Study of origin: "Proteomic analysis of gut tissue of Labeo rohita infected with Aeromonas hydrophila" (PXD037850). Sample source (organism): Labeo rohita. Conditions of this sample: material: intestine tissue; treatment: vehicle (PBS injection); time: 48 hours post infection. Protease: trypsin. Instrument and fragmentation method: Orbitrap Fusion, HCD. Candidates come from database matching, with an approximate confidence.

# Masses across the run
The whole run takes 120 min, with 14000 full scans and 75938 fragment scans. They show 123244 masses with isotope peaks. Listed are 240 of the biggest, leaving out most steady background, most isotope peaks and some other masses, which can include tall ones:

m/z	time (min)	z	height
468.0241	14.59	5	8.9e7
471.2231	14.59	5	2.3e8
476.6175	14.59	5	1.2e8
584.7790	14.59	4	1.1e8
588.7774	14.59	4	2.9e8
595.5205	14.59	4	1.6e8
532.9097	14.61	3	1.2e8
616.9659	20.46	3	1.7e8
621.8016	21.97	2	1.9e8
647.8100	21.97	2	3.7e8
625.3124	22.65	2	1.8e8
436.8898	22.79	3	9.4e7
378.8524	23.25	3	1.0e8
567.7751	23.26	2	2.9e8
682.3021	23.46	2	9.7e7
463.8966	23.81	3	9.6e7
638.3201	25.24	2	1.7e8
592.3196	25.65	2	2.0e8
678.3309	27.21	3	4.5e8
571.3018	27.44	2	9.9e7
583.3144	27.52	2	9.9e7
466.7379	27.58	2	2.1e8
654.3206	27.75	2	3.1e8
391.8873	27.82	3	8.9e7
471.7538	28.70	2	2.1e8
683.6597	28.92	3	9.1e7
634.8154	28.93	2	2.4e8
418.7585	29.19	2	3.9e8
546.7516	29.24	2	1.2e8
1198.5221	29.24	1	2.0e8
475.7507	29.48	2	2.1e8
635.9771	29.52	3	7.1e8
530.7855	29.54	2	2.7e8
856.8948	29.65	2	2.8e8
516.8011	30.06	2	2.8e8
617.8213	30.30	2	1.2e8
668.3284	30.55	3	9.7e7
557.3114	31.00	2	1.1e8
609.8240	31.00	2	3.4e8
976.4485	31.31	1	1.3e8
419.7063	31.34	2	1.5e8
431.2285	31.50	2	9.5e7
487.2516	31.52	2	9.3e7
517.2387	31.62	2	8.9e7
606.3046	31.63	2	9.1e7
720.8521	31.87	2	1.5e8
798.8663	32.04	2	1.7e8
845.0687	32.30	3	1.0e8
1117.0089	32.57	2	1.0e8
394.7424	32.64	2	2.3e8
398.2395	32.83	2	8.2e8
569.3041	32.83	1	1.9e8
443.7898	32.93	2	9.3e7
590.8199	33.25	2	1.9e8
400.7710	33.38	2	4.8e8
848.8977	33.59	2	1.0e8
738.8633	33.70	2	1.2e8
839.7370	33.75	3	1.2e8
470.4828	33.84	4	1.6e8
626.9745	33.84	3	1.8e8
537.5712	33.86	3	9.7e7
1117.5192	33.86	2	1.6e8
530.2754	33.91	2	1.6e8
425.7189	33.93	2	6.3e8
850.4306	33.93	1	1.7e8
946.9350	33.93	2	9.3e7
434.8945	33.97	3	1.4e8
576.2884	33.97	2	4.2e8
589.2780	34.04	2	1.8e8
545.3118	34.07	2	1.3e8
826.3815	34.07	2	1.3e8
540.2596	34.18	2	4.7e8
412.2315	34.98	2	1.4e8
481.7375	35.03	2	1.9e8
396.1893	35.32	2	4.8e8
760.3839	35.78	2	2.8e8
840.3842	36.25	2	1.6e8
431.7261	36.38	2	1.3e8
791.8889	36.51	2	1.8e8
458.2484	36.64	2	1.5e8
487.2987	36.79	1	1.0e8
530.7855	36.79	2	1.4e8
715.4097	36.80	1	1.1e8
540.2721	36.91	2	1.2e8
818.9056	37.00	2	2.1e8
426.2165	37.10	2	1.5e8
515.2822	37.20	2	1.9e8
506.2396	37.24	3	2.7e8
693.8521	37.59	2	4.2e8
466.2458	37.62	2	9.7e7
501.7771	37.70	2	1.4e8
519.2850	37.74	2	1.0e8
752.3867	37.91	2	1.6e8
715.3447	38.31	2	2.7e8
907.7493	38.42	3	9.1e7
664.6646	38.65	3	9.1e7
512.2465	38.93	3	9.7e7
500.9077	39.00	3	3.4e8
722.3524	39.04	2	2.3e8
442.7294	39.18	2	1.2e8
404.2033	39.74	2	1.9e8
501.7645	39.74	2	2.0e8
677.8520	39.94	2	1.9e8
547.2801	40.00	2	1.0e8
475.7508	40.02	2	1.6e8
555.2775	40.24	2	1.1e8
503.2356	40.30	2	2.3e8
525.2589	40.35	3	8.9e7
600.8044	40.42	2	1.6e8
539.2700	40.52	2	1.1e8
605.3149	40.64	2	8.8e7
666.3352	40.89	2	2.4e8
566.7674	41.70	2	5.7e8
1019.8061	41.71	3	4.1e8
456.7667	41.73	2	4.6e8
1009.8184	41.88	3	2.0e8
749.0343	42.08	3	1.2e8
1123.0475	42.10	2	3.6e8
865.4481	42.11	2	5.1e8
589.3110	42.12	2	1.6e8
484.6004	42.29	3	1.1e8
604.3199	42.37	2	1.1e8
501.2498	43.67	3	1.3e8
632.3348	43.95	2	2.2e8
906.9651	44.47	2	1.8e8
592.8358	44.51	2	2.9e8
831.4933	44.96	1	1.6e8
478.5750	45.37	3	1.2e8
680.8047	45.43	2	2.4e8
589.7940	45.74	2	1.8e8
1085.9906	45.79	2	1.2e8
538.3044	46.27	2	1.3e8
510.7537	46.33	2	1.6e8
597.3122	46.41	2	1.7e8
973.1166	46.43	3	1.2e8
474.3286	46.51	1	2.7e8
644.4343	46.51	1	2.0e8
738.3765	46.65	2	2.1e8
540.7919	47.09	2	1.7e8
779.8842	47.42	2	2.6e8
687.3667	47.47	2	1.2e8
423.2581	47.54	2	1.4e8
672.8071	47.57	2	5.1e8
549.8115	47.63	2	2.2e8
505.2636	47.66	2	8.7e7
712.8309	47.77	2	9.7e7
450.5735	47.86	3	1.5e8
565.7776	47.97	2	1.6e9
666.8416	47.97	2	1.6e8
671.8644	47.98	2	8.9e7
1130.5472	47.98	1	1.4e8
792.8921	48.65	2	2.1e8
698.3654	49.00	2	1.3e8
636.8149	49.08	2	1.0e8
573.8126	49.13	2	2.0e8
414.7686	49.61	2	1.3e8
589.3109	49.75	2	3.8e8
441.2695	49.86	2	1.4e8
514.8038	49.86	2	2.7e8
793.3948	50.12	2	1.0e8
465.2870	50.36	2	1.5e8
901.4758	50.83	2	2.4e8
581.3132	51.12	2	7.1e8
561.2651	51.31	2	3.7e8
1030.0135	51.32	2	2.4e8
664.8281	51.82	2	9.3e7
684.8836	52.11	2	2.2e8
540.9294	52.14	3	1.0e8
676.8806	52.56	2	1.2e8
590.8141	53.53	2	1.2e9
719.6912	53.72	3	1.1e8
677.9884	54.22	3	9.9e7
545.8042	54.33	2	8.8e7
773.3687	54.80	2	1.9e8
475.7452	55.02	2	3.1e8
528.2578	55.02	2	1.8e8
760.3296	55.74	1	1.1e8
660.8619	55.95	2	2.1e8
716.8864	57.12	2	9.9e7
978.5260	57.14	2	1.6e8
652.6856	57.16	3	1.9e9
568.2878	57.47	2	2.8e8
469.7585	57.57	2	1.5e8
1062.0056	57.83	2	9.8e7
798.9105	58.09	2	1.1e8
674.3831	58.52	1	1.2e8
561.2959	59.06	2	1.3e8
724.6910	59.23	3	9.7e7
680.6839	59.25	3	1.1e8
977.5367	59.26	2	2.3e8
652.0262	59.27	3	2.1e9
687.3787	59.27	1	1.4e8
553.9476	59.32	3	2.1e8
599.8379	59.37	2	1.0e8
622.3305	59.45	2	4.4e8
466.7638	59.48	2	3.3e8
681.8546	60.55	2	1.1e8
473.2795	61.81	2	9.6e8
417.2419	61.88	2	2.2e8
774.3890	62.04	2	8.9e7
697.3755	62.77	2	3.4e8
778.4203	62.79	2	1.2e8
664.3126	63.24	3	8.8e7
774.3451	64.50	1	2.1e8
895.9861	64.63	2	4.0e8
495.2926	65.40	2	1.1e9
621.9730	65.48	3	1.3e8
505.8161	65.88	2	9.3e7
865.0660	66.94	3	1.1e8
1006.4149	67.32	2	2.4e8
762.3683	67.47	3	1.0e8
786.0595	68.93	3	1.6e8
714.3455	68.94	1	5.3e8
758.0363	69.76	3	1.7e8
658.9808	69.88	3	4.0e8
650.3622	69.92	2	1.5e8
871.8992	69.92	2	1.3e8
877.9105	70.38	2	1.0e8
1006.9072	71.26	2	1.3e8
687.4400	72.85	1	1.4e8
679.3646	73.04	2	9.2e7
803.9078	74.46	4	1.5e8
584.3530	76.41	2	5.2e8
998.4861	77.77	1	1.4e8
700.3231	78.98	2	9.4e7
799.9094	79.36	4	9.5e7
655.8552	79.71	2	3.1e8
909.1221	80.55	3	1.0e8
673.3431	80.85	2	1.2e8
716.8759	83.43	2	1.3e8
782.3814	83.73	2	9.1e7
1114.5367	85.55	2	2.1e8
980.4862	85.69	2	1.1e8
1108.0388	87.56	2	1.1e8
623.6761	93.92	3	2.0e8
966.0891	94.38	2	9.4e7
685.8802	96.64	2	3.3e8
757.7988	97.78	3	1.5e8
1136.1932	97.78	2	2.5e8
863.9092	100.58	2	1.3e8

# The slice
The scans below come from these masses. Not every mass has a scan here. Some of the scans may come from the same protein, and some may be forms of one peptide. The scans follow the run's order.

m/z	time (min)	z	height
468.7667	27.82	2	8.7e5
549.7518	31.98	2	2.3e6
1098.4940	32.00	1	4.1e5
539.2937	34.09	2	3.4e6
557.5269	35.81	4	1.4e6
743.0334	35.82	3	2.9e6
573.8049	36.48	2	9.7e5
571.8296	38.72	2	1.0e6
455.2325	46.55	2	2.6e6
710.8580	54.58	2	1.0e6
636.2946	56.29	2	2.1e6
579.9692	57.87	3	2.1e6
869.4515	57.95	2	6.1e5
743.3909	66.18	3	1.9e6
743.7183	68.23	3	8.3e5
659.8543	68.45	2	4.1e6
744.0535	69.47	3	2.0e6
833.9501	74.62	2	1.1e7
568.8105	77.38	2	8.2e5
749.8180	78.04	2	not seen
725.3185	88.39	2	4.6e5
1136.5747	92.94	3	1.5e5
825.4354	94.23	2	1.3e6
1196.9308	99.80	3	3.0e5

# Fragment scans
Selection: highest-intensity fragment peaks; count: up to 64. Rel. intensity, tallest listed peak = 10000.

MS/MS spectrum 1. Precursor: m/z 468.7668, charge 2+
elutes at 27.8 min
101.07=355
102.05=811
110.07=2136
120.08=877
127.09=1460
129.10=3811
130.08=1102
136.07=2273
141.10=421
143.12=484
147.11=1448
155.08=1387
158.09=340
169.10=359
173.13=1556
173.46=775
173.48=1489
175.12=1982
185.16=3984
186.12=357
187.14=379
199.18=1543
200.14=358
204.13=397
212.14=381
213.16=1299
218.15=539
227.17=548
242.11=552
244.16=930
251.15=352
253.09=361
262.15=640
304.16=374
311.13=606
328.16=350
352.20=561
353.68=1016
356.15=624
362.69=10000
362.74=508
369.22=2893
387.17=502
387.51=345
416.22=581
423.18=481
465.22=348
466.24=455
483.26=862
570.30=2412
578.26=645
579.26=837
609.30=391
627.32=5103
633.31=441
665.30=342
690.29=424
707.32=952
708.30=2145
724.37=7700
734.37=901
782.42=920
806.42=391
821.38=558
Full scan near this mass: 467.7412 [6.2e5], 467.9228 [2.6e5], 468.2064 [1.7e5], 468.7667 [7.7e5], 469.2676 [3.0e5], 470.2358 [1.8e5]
Proposed peptide: LVPGSNPPR
Conf.: firm, 99%
Fragment ions: y7++ at 362.69, y7 at 724.37, y6 at 627.32, a2 at 185.16, y3 at 369.22, y5 at 570.30, y1 at 175.12, int. PG-CO at 127.09, int. PG at 155.08, b2 at 213.16, y7-H2O++ at 353.68, y4 at 483.26, int. PGSN at 356.15, y3-NH3 at 352.20, int. PGS at 242.11, y4-NH3 at 466.24, y6-H2O at 609.30, y1-NH3 at 158.09

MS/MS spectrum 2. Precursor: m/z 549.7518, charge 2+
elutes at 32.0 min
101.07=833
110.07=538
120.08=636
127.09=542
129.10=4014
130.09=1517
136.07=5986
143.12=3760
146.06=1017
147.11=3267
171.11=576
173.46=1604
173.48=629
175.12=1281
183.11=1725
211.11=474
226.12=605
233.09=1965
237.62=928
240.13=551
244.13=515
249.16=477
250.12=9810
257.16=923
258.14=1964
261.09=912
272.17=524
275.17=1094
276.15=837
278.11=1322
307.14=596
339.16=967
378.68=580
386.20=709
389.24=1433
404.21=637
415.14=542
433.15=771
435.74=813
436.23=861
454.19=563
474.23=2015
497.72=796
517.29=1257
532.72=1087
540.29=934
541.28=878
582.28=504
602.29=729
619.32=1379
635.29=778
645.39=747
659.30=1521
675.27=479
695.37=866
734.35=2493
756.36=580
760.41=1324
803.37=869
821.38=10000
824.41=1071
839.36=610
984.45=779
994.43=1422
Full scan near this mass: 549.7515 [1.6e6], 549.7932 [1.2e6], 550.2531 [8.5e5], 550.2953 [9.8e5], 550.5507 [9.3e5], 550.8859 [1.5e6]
Proposed peptide: NYSDTELEK
Conf.: firm, 99%
Fragment ions: y7 at 821.38, a2 at 250.12, imm Y at 136.07, y1-H2O at 129.10, y1 at 147.11, y6 at 734.35, y2-H2O at 258.14, y1-NH3 at 130.09, y3 at 389.24, y5 at 619.32, b2 at 278.11, b2-NH3 at 261.09, y7-H2O at 803.37, y2 at 276.15, y8 at 984.45, int. SDTE at 433.15

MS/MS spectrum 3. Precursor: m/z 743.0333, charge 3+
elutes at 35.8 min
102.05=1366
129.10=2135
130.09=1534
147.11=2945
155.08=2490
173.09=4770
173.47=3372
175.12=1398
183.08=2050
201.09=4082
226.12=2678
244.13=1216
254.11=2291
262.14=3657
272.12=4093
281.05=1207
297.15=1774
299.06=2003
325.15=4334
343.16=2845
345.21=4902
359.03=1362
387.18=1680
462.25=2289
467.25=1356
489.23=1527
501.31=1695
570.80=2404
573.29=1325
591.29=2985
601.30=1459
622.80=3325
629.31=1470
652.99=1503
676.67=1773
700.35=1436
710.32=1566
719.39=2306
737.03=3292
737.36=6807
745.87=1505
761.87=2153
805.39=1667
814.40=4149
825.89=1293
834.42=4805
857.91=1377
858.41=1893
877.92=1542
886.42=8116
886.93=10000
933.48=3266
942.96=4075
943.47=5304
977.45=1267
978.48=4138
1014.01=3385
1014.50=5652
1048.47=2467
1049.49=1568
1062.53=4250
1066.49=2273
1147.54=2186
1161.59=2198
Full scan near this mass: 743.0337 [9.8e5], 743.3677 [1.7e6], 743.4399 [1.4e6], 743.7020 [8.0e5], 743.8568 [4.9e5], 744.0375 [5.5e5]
Proposed peptide: EAAALGSHGNSAVEVDKETVDK
Conf.: firm, 99%
Fragment ions: y17++ isotope at 886.93, y17++ at 886.42, parent-H2O+++ isotope at 737.36, y20++ isotope at 1014.50, y18++ isotope at 943.47, y7 at 834.42, a2 at 173.09, b4-H2O at 325.15, y9 at 1062.53, y15++ at 814.40, y19++ at 978.48, b3 at 272.12, b2 at 201.09, y18++ at 942.96, y2 at 262.14, y20++ at 1014.01, parent-H2O+++ at 737.03, y8 at 933.48, y5 at 591.29, y1 at 147.11, b4 at 343.16, b12-H2O at 1048.47, y6 at 719.39, b3-H2O at 254.11, y4 at 462.25, b12 at 1066.49, y10 at 1161.59, b13-H2O at 1147.54, y1-H2O at 129.10, b2-H2O at 183.08, y16++ isotope at 858.41, int. SAVE at 387.18, y15-H2O++ at 805.39, y1-NH3 at 130.09, b11-H2O++ at 489.23, y14++ at 745.87, y16++ at 857.91, a1 at 102.05, y8++ at 467.25, y5-H2O at 573.29, b11-H2O at 977.45, a3 at 244.13

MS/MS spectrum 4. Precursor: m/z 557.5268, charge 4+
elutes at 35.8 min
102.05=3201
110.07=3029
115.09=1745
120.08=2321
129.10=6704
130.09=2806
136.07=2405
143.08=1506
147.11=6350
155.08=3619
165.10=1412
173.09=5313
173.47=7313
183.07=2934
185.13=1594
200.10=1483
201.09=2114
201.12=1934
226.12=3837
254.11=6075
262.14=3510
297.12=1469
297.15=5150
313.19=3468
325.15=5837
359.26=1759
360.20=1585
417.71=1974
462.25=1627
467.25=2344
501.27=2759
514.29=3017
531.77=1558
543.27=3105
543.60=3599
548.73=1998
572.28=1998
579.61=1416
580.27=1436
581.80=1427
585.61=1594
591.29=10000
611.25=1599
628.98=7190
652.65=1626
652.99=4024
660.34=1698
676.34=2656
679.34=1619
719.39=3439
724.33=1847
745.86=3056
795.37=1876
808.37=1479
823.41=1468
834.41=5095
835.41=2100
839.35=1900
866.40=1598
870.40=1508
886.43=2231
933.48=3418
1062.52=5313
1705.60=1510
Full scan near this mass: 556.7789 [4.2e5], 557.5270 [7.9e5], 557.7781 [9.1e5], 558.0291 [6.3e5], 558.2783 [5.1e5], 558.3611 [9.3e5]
The same neutral mass as scan 3, in a different charge state and at about the same time. Shared peaks include scan 3's y4, y6, y7, y8, y8++, y9, y14++ and y17++.
Proposed peptide: EAAALGSHGNSAVEVDKETVDK
Conf.: firm, 99%
Fragment ions: y17+++ at 591.29, y18+++ at 628.98, y1-H2O at 129.10, y1 at 147.11, b3-H2O at 254.11, b4-H2O at 325.15, a2 at 173.09, y9 at 1062.52, y7 at 834.41, y15+++ isotope at 543.60, y2 at 262.14, int. AALG at 313.19, y6 at 719.39, y8 at 933.48, a1 at 102.05, y15+++ at 543.27, y14++ at 745.86, imm H at 110.07, b2-H2O at 183.07, y1-NH3 at 130.09, y20+++ at 676.34, y8++ at 467.25, y17++ at 886.43, b2 at 201.09, y16+++ at 572.28, y7++ at 417.71, int. TV at 201.12, int. AA-CO at 115.09, y12++ at 660.34, y4 at 462.25, y19+++ at 652.65, int. AL at 185.13, y6++ at 360.20, y9++ at 531.77, int. AA at 143.08

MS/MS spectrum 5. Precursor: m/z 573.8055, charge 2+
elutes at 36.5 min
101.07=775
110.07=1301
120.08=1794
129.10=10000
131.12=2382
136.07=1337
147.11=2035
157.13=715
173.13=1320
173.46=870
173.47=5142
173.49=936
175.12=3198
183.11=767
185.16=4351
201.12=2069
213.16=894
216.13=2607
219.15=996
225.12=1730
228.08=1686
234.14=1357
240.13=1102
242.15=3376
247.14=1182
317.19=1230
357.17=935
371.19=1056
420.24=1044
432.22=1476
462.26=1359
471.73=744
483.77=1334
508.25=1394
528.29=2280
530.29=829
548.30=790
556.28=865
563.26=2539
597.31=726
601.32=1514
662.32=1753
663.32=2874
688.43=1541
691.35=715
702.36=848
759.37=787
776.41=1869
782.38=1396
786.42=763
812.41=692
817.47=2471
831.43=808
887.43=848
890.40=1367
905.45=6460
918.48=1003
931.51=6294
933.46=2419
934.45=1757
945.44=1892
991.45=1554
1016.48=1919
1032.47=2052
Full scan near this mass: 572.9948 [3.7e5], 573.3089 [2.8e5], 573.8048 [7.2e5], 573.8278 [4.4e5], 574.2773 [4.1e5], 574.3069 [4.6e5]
Proposed peptide: LQELDQSVSK
Conf.: firm, 99%
Fragment ions: y1-H2O at 129.10, y8 at 905.45, b2 at 242.15, y6 at 663.32, y2-H2O at 216.13, y1 at 147.11, y9-NH3 at 1016.48, y7 at 776.41, b2-NH3 at 225.12, y9-H2O++ at 508.25, y2 at 234.14, b3 at 371.19, y4 at 420.24, int. LDQ at 357.17, y5 at 548.30, imm Q at 101.07
Another precursor seems to contribute: SKNEILSSIR, 2+, precursor 573.83. Ions: y1 at 175.12, y4 at 462.26, y6 at 688.43, y7 at 817.47, y8 at 931.51

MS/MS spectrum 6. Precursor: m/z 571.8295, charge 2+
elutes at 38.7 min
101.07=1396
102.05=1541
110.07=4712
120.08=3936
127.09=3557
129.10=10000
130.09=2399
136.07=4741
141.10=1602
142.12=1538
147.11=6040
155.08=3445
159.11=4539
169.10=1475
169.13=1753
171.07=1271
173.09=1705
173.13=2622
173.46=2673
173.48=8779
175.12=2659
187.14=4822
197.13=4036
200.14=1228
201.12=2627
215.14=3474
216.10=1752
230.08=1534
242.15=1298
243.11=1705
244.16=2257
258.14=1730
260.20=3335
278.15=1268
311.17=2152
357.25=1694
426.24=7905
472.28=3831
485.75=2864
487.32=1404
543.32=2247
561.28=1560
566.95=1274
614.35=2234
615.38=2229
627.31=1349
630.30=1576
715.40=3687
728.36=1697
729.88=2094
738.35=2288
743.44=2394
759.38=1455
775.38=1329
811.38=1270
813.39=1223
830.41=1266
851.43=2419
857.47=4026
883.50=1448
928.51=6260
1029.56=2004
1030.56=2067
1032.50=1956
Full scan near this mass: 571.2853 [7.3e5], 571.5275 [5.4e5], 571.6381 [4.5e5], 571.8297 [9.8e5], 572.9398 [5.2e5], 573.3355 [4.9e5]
Proposed peptide: LTANQQNILK
Conf.: firm, 99%
Fragment ions: y1-H2O at 129.10, y8 at 928.51, y1 at 147.11, a2 at 187.14, b2-H2O at 197.13, y7 at 857.47, b2 at 215.14, y2 at 260.20, y1-NH3 at 130.09, y6 at 743.44, y5 at 615.38, y9 isotope at 1030.56, y9 at 1029.56, y4 at 487.32, imm Q at 101.07

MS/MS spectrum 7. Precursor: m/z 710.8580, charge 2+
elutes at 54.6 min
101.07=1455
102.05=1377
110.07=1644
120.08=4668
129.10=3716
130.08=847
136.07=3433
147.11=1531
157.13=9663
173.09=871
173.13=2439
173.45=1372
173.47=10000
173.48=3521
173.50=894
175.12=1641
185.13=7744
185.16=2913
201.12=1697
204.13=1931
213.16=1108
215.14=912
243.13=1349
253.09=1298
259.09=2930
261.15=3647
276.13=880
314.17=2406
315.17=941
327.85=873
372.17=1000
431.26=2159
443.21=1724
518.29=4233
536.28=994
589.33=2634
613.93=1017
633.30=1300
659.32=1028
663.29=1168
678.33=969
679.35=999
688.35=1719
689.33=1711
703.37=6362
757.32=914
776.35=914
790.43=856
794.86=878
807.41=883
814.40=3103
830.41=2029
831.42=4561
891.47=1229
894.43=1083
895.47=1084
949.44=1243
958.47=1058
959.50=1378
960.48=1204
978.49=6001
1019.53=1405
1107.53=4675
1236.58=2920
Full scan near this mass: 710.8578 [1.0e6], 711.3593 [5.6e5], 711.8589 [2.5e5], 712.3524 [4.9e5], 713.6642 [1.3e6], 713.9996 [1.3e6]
Proposed peptide: ALEEFQNASGLGGK
Conf.: firm, 99%
Fragment ions: a2 at 157.13, b2 at 185.13, y8 at 703.37, y10 at 978.49, y11 at 1107.53, imm F at 120.08, y9 at 831.42, y6 at 518.29, y1-H2O at 129.10, y3 at 261.15, y9-NH3 at 814.40, int. EE at 259.09, y12 at 1236.58, y7 at 589.33, b3 at 314.17, y5 at 431.26, y2 at 204.13, b4 at 443.21, y1 at 147.11, imm Q at 101.07, imm E at 102.05, int. LE at 243.13, y10-H2O at 960.48, int. LEE at 372.17, int. SGLG at 315.17, int. LE-CO at 215.14, int. FQ at 276.13, y1-NH3 at 130.08

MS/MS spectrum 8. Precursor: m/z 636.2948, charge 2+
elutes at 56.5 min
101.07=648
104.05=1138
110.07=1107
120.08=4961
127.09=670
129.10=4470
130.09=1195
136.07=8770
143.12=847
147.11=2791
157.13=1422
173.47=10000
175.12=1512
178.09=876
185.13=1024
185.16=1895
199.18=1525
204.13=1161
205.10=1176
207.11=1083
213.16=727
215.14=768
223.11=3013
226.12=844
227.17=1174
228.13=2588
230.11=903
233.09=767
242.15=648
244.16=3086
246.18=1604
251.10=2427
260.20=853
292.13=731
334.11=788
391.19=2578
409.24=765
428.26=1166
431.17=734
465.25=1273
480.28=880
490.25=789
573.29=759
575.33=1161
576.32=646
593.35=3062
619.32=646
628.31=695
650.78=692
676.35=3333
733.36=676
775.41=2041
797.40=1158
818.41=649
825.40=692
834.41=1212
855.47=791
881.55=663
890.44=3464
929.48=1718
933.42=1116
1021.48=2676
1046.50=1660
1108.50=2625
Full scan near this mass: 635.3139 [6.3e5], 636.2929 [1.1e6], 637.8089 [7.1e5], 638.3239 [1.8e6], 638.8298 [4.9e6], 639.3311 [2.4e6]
Proposed peptide: YSMDVSVDEVK
Conf.: firm, 99%
Fragment ions: imm Y at 136.07, y1-H2O at 129.10, y8 at 890.44, y6 at 676.35, a2 at 223.11, y1 at 147.11, y9 at 1021.48, y10 at 1108.50, b2 at 251.10, y7 at 775.41, y2 at 246.18, y1-NH3 at 130.09, imm M at 104.05, int. SMD at 334.11, b2-H2O at 233.09, int. SVDE at 431.17

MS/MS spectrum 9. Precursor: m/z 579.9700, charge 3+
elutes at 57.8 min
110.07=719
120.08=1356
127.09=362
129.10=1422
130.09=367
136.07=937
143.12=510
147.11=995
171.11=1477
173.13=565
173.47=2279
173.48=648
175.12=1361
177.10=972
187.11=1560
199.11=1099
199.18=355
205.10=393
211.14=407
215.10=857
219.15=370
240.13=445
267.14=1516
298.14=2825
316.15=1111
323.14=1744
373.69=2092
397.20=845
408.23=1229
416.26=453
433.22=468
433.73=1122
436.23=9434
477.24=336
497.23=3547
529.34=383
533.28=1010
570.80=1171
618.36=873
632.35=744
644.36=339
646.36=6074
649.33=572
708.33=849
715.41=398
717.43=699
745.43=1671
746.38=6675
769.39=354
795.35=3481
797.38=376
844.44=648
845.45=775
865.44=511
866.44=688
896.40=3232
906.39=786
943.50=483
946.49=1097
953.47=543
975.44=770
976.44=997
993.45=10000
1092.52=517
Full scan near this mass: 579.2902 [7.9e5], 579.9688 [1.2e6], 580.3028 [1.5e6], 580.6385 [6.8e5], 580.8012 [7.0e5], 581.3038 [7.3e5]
Proposed peptide: HGGAIPIVPTSEFQER
Conf.: firm, 99%
Fragment ions: y8 at 993.45, b5 at 436.23, b7 at 646.36, y8++ at 497.23, y6 at 795.35, y7 at 896.40, b4 at 323.14, b8 at 745.43, b6++ at 267.14, int. PT-CO at 171.11, y1 at 175.12, imm F at 120.08, a5 at 408.23, int. PT at 199.11, b6 at 533.28, a7 at 618.36, y5 at 708.33, y8-H2O at 975.44, imm H at 110.07, a8 at 717.43, y9 at 1092.52, int. IP at 211.14
Another precursor seems to contribute: DVTVPPETFR, 2+, precursor 580.80. Ions: b2 at 215.10, b3 at 316.15, y6 at 746.38, y7 at 845.45, y8 at 946.49

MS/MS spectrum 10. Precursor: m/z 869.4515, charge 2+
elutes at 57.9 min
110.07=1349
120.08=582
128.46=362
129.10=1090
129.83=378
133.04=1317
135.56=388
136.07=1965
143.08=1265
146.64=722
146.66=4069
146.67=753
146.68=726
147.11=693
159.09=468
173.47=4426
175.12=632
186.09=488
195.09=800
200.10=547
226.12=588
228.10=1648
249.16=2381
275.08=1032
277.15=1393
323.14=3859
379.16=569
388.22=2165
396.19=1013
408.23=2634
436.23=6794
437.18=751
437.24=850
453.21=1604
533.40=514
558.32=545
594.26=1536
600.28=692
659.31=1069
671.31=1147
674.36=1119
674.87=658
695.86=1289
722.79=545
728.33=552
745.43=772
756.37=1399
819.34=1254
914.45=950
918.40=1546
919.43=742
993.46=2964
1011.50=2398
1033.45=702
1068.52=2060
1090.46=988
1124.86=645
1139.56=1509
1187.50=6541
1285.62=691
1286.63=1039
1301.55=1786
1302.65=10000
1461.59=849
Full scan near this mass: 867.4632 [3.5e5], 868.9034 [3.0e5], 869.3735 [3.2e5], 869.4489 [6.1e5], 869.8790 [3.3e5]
Same neutral mass as scan 9, in a different charge state and at about the same time. The peaks in common include that scan's b4, b5, b8, y1 and y8.
Proposed peptide: HGGAIPIVPTSEFQER
Conf.: good, 90%
Fragment ions: y11 at 1302.65, b5 at 436.23, b4 at 323.14, y8 at 993.46, a5 at 408.23, imm H at 110.07, y11-NH3 isotope at 1286.63, b2 at 195.09, b8 at 745.43, y11-NH3 at 1285.62, y1 at 175.12, imm F at 120.08, int. GGA at 186.09

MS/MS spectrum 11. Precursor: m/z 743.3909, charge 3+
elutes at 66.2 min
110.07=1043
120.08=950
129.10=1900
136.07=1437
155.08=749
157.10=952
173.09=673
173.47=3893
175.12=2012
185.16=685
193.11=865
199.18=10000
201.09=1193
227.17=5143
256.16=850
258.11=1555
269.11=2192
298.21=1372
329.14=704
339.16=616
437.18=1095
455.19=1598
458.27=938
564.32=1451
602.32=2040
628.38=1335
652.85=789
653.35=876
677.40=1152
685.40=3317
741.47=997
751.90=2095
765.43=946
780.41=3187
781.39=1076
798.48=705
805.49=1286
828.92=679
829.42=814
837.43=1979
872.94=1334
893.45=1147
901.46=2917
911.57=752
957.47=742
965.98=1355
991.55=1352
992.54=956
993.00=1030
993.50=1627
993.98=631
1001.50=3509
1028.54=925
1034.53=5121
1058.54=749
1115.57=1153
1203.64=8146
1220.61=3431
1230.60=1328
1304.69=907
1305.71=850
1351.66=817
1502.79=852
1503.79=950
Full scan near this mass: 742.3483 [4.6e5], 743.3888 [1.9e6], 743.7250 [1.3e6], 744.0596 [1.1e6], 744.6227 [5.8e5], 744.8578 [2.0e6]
Proposed peptide: IIAEGANGPTTPDADKIFLER
Conf.: firm, 99%
Fragment ions: a2 at 199.18, y10 at 1203.64, b2 at 227.17, y19++ at 1001.50, y14++ at 780.41, y17++ at 901.46, y13++ at 751.90, y10++ at 602.32, y1 at 175.12, y15++ at 837.43, y19-NH3++ isotope at 993.50, int. AEG at 258.11, y4 at 564.32, b3 at 298.21, y18++ at 965.98, y8 at 991.55, y16++ at 872.94, y6 at 805.49, int. AE at 201.09, y5 at 677.40, y19-NH3++ at 993.00, imm F at 120.08, y13 isotope at 1503.79, y11 at 1304.69, y13 at 1502.79, y15-NH3++ isotope at 829.42, y11++ at 652.85, int. GP at 155.08, y18-NH3++ at 957.47, int. AEGA at 329.14, y15-NH3++ at 828.92, int. AE-CO at 173.09

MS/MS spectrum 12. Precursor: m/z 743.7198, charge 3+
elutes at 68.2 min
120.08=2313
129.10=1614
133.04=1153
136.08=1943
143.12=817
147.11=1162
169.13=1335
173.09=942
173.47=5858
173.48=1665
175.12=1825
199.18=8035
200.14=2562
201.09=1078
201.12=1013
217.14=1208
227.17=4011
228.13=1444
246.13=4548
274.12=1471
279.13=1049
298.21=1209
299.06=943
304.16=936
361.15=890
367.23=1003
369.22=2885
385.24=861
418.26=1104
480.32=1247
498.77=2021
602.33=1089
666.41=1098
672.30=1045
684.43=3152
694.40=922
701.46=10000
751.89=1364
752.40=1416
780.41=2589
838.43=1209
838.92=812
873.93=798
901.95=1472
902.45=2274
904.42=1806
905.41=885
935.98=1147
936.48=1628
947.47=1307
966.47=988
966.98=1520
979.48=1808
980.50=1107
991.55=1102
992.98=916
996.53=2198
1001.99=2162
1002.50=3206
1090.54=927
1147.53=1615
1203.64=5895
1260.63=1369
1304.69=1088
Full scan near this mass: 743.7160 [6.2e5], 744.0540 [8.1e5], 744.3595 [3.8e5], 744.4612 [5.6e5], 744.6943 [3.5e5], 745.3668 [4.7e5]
Compared with scan 11, the neutral mass is about 0.99 Da heavier. Shared peaks include that scan's b3, y1, y8, y10, y10++, y11, y13++ and y14++. Shifted by that mass, divided by the ion's charge: scan 11's y17++ to 901.95, y18++ to 966.47, y19++ to 1001.99.
Proposed peptide: IIAEGAN(+0.98)GPTTPDADKIFLER
Conf.: good, 95%
Fragment ions: a2 at 199.18, y10 at 1203.64, b2 at 227.17, y19++ isotope at 1002.50, y14++ at 780.41, imm F at 120.08, y17++ isotope at 902.45, y19++ at 1001.99, y1 at 175.12, y17++ at 901.95, y13++ isotope at 752.40, y13++ at 751.89, b3 at 298.21, y8 at 991.55, y10++ at 602.33, y11 at 1304.69, y18++ at 966.47, y2 at 304.16, y19-H2O++ at 992.98

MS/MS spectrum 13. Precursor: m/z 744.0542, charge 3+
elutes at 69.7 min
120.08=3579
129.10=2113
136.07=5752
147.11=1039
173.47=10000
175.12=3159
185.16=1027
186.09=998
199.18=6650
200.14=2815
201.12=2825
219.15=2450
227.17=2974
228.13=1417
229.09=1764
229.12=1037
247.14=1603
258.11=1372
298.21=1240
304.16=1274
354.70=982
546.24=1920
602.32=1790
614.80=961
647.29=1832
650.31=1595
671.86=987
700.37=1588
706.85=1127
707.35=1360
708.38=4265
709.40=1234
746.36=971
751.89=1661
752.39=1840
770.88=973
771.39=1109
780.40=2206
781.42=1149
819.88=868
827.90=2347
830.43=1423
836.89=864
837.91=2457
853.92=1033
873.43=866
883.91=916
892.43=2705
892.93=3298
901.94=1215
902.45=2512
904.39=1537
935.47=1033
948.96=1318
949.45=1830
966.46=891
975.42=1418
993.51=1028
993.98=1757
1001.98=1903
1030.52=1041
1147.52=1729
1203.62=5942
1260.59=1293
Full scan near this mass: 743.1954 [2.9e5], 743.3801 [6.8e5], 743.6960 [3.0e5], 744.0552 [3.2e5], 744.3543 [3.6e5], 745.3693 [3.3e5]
Proposed peptide: IIAEGAN(+0.98)GPTTPDADKIFLER isolated at M+1
Conf.: fair, 75%
Could also be: anything else (speculative, 25%)
Fragment ions: a2 at 199.18, y10 at 1203.62, imm F at 120.08, y17-H2O++ at 892.93, y1 at 175.12, b2 at 227.17, y15++ at 837.91, y14++ at 780.40, y19++ at 1001.98, y13++ isotope at 752.39, y10++ at 602.32, y13++ at 751.89, int. AEG at 258.11, y2 at 304.16, b3 at 298.21, y17++ at 901.94, y14-H2O++ at 771.39, y18++ at 966.46, y16++ at 873.43

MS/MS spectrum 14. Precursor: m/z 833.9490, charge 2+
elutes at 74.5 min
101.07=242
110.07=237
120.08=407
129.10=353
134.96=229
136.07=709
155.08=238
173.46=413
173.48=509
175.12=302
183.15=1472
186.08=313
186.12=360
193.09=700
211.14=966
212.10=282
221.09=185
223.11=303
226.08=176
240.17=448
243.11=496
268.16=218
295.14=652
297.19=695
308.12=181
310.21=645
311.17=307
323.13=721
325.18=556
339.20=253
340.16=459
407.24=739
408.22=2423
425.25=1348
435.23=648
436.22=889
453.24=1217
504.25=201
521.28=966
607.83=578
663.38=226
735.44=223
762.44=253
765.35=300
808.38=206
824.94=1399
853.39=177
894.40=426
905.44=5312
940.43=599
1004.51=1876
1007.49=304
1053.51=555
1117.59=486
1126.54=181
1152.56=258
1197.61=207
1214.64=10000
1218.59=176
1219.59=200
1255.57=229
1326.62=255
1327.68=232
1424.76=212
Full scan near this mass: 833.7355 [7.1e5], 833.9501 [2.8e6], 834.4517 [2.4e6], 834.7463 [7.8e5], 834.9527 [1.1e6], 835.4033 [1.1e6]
Proposed peptide: QGGPIPIVPTADFQAR
Conf.: firm, 99%
Fragment ions: y11 at 1214.64, y8 at 905.44, y9 at 1004.51, int. PI-CO at 183.15, parent-H2O++ at 824.94, a5 at 425.25, b5 at 453.24, int. PI at 211.14, y4 at 521.28, b5-NH3 at 436.22, b4-NH3 at 323.13, b5-H2O at 435.23, int. PIV at 310.21, y11++ at 607.83, int. GGPI at 325.18, b3 at 243.11, y10 at 1117.59, b4 at 340.16, imm F at 120.08, b2 at 186.08, y1 at 175.12, int. GGP at 212.10, b8 at 762.44, a1 at 101.07, int. GP at 155.08, b7 at 663.38, int. GPI at 268.16, y13 at 1424.76, y11-NH3 at 1197.61, y7 at 808.38, y4-NH3 at 504.25, b3-NH3 at 226.08

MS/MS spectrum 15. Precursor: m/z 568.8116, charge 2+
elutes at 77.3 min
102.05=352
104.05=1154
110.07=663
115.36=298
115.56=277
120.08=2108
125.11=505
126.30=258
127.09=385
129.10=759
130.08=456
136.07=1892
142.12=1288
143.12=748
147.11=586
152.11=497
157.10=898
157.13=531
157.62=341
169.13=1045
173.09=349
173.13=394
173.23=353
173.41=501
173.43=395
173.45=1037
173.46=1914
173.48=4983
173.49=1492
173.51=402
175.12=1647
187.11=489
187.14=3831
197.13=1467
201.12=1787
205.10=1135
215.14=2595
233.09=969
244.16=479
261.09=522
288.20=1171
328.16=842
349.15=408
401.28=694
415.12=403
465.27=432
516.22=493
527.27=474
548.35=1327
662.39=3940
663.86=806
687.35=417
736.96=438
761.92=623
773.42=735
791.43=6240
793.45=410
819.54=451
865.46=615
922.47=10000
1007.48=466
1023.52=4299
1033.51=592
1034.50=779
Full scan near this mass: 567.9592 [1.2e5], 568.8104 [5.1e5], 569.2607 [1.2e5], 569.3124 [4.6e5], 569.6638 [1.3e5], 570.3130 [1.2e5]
Proposed peptide: LTMENFILR
Conf.: firm, 99%
Fragment ions: y7 at 922.47, y6 at 791.43, y8 at 1023.52, y5 at 662.39, a2 at 187.14, b2 at 215.14, imm F at 120.08, y1 at 175.12, b2-H2O at 197.13, y4 at 548.35, y2 at 288.20, imm M at 104.05, int. TM-CO at 205.10, int. TM at 233.09, b3-H2O at 328.16, y6-H2O at 773.42, y3 at 401.28, int. ME at 261.09, imm E at 102.05

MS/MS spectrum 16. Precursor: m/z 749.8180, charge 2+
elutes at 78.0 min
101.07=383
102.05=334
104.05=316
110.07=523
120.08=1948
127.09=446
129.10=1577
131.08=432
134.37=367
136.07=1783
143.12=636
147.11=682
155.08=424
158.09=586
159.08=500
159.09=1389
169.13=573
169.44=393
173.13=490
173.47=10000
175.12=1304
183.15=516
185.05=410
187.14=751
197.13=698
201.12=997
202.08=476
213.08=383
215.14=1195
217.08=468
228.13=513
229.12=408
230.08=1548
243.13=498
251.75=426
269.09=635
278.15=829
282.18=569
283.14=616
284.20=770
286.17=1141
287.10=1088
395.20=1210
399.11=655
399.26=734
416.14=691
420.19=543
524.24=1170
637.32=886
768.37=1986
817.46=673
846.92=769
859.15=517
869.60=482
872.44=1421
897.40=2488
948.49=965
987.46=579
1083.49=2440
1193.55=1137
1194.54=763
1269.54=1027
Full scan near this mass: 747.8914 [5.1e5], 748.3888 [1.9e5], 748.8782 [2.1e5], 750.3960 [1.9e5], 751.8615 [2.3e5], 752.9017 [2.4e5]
Proposed peptide: DNGEWEMIEGYR
Conf.: firm, 99%
Fragment ions: y7 at 897.40, y8 at 1083.49, y6 at 768.37, imm Y at 136.07, b2 at 230.08, imm W at 159.09, y1 at 175.12, y3 at 395.20, y4 at 524.24, b3 at 287.10, y10 at 1269.54, y5 at 637.32, b4 at 416.14, b4-NH3 at 399.11, b3-H2O at 269.09, y1-NH3 at 158.09, a2 at 202.08, imm E at 102.05, imm M at 104.05

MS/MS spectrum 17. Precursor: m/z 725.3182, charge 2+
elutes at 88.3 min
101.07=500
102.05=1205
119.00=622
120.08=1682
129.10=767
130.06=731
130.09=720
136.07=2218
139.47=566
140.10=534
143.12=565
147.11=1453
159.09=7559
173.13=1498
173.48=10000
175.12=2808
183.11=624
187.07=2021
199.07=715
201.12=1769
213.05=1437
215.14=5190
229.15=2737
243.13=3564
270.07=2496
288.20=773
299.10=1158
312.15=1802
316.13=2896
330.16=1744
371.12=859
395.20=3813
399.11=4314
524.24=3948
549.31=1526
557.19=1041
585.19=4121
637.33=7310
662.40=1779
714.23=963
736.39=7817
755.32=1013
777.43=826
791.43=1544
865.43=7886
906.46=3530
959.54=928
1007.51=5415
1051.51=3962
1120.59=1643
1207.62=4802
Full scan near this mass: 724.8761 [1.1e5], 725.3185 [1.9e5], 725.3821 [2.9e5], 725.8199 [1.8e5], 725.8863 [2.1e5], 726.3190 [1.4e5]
Proposed peptide: DN(-17.03)GEWEVIEGYR
Conf.: fair, 70%
Could also be: anything else (speculative, 30%)
Fragment ions: y7 at 865.43, y6 at 736.39, imm W at 159.09, y5 at 637.33, int. IE-CO at 215.14, b4 at 399.11, b5 at 585.19, y8 at 1051.51, y4 at 524.24, y3 at 395.20, int. IE at 243.13, int. EW at 316.13, y1 at 175.12, b3 at 270.07, imm Y at 136.07, int. GE at 187.07, b2 at 213.05, imm E at 102.05, b6 at 714.23, a4 at 371.12

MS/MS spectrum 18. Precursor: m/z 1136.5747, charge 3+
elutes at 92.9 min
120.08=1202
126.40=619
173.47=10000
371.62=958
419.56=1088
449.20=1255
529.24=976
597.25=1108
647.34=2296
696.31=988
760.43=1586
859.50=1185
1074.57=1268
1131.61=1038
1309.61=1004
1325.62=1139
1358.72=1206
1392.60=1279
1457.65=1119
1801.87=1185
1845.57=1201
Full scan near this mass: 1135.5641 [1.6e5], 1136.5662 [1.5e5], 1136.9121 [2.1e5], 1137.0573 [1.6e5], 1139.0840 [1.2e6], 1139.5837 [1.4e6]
Proposed peptide: WGSTGSGVTGSLN(+0.98)TALGGTGSLSGGLGNTVLGGSGLTR
Conf.: tentative, 50%
Could also be: WGSTGSGVTGSLNTALGGTGSLSGGLGNTVLGGSGLTR isolated at M+1 (speculative, 5%); anything else (tentative, 45%)
Deamidation and a 13C precursor both add about 1 Da.
Fragment ions, taking the likeliest candidate: y7 at 647.34, y8 at 760.43, y15 at 1358.72, y9 at 859.50, y12 at 1131.61

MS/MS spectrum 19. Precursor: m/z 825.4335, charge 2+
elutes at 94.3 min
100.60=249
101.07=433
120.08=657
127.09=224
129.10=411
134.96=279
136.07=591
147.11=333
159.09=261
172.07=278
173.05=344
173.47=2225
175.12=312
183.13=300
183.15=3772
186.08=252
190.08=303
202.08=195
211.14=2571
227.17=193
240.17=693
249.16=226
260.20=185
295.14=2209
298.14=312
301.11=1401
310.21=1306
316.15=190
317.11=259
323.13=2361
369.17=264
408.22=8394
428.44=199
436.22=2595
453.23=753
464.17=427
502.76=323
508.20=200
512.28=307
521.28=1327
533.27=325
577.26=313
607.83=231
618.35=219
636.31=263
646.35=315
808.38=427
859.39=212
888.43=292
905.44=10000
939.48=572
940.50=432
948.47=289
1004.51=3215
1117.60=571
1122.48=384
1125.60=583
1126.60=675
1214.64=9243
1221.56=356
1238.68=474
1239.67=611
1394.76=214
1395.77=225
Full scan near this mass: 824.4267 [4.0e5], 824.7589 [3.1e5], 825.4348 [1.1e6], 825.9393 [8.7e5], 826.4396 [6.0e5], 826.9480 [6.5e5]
Compared with scan 14, the neutral mass is about 17.03 Da lighter. Recurring here: scan 14's y1, y4, y7, y8, y9, y10, y11 and y11++. Shifted by that mass: scan 14's b4 to 323.13, b5 to 436.22, b7 to 646.35.
Proposed peptide: (-17.03)-QGGPIPIVPTADFQAR
Conf.: firm, 99%
Fragment ions: y8 at 905.44, y11 at 1214.64, a5 at 408.22, int. PI-CO at 183.15, y9 at 1004.51, b5 at 436.22, int. PI at 211.14, b4 at 323.13, a4 at 295.14, y4 at 521.28, int. PIV at 310.21, y8++ at 453.23, imm F at 120.08, y10 at 1117.60, imm Q at 101.07, y7 at 808.38, b6 at 533.27, y9++ at 502.76, b7 at 646.35, y1 at 175.12, y8-NH3 at 888.43, y5 at 636.31, y11++ at 607.83

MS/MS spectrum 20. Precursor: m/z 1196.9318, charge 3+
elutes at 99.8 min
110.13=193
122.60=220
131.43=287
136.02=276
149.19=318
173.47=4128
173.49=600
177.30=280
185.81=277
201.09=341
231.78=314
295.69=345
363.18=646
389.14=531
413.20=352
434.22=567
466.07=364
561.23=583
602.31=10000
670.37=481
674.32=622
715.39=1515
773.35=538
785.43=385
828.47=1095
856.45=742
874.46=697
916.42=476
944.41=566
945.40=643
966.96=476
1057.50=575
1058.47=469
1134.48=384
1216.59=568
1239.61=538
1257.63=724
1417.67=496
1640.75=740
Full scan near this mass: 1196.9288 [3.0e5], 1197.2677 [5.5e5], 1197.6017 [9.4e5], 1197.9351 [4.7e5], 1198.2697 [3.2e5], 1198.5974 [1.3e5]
Proposed peptide: LAN(+0.98)GTIVGFPNATPYEGNILEAEC(+57.02)DILIPAASEK
Conf.: tentative, 50%
Could also be: anything else (tentative, 50%)
Fragment ions: y6 at 602.31, y7 at 715.39, y8 at 828.47, b9-H2O at 856.45, b13 at 1257.63, b9 at 874.46, y3 at 363.18, int. PYEGN at 561.23, y11 at 1216.59, y4 at 434.22, b13-H2O at 1239.61, int. C(+57.02)DI at 389.14, b7 at 670.37, int. EA at 201.09

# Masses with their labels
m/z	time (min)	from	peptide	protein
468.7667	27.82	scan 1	LVPGSNPPR	tRNA selenocysteine-associated protein 1 (A0A498P5M4)
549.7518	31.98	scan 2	NYSDTELEK	a variant or close relative of glutamate dehydrogenase [NAD(P)(+)] (A0A498LR99)
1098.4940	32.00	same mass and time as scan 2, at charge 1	NYSDTELEK	a variant or close relative of glutamate dehydrogenase [NAD(P)(+)] (A0A498LR99)
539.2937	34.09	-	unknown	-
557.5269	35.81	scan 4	EAAALGSHGNSAVEVDKETVDK	V-type proton ATPase subunit G (A0A498M939)
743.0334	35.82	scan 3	EAAALGSHGNSAVEVDKETVDK	V-type proton ATPase subunit G (A0A498M939)
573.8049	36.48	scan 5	LQELDQSVSK	tRNA selenocysteine-associated protein 1 (A0A498P5M4)
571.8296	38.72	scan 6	LTANQQNILK	Transmembrane 33 (A0A498N5A5)
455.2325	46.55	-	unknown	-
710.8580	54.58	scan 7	ALEEFQNASGLGGK	tRNA selenocysteine-associated protein 1 (A0A498P5M4)
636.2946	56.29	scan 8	YSMDVSVDEVK	glutamate dehydrogenase [NAD(P)(+)] (A0A498LR99)
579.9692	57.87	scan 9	HGGAIPIVPTSEFQER	a variant or close relative of glutamate dehydrogenase [NAD(P)(+)] (A0A498LR99)
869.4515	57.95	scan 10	HGGAIPIVPTSEFQER	a variant or close relative of glutamate dehydrogenase [NAD(P)(+)] (A0A498LR99)
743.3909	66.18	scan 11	IIAEGANGPTTPDADKIFLER	glutamate dehydrogenase [NAD(P)(+)] (A0A498LR99)
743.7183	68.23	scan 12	IIAEGAN(+0.98)GPTTPDADKIFLER	glutamate dehydrogenase [NAD(P)(+)] (A0A498LR99)
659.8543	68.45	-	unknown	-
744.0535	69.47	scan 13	IIAEGAN(+0.98)GPTTPDADKIFLER isolated at M+1 (uncertain)	glutamate dehydrogenase [NAD(P)(+)] (A0A498LR99), if the peptide is right
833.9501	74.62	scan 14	QGGPIPIVPTADFQAR	glutamate dehydrogenase [NAD(P)(+)] (A0A498LR99)
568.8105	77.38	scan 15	LTMENFILR	tRNA selenocysteine-associated protein 1 (A0A498P5M4)
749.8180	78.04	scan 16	DNGEWEMIEGYR	a variant or close relative of glutamate dehydrogenase [NAD(P)(+)] (A0A498LR99)
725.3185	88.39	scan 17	DN(-17.03)GEWEVIEGYR (uncertain)	glutamate dehydrogenase [NAD(P)(+)] (A0A498LR99), if the peptide is right
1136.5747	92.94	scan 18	WGSTGSGVTGSLN(+0.98)TALGGTGSLSGGLGNTVLGGSGLTR (uncertain)	tRNA selenocysteine-associated protein 1 (A0A498P5M4), if the peptide is right
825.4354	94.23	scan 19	(-17.03)-QGGPIPIVPTADFQAR	glutamate dehydrogenase [NAD(P)(+)] (A0A498LR99)
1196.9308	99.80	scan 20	LAN(+0.98)GTIVGFPNATPYEGNILEAEC(+57.02)DILIPAASEK (uncertain)	a variant or close relative of glutamate dehydrogenase [NAD(P)(+)] (A0A498LR99), if the peptide is right

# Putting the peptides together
- Scans 1, 5, 7 and 15: 4 peptides of tRNA selenocysteine-associated protein 1 (ROHU_000639, A0A498P5M4). These scans cover residues 66-84, 1340-1348 and 1424-1437 of its 1589 residues. Scan 18 may belong here too.
- Scans 2, 8, 9, 10, 11, 12, 14, 16 and 19: 6 peptides of glutamate dehydrogenase [NAD(P)(+)] (ROHU_031283, A0A498LR99) or of its close relatives. Scans 13, 17 and 20 may belong here too.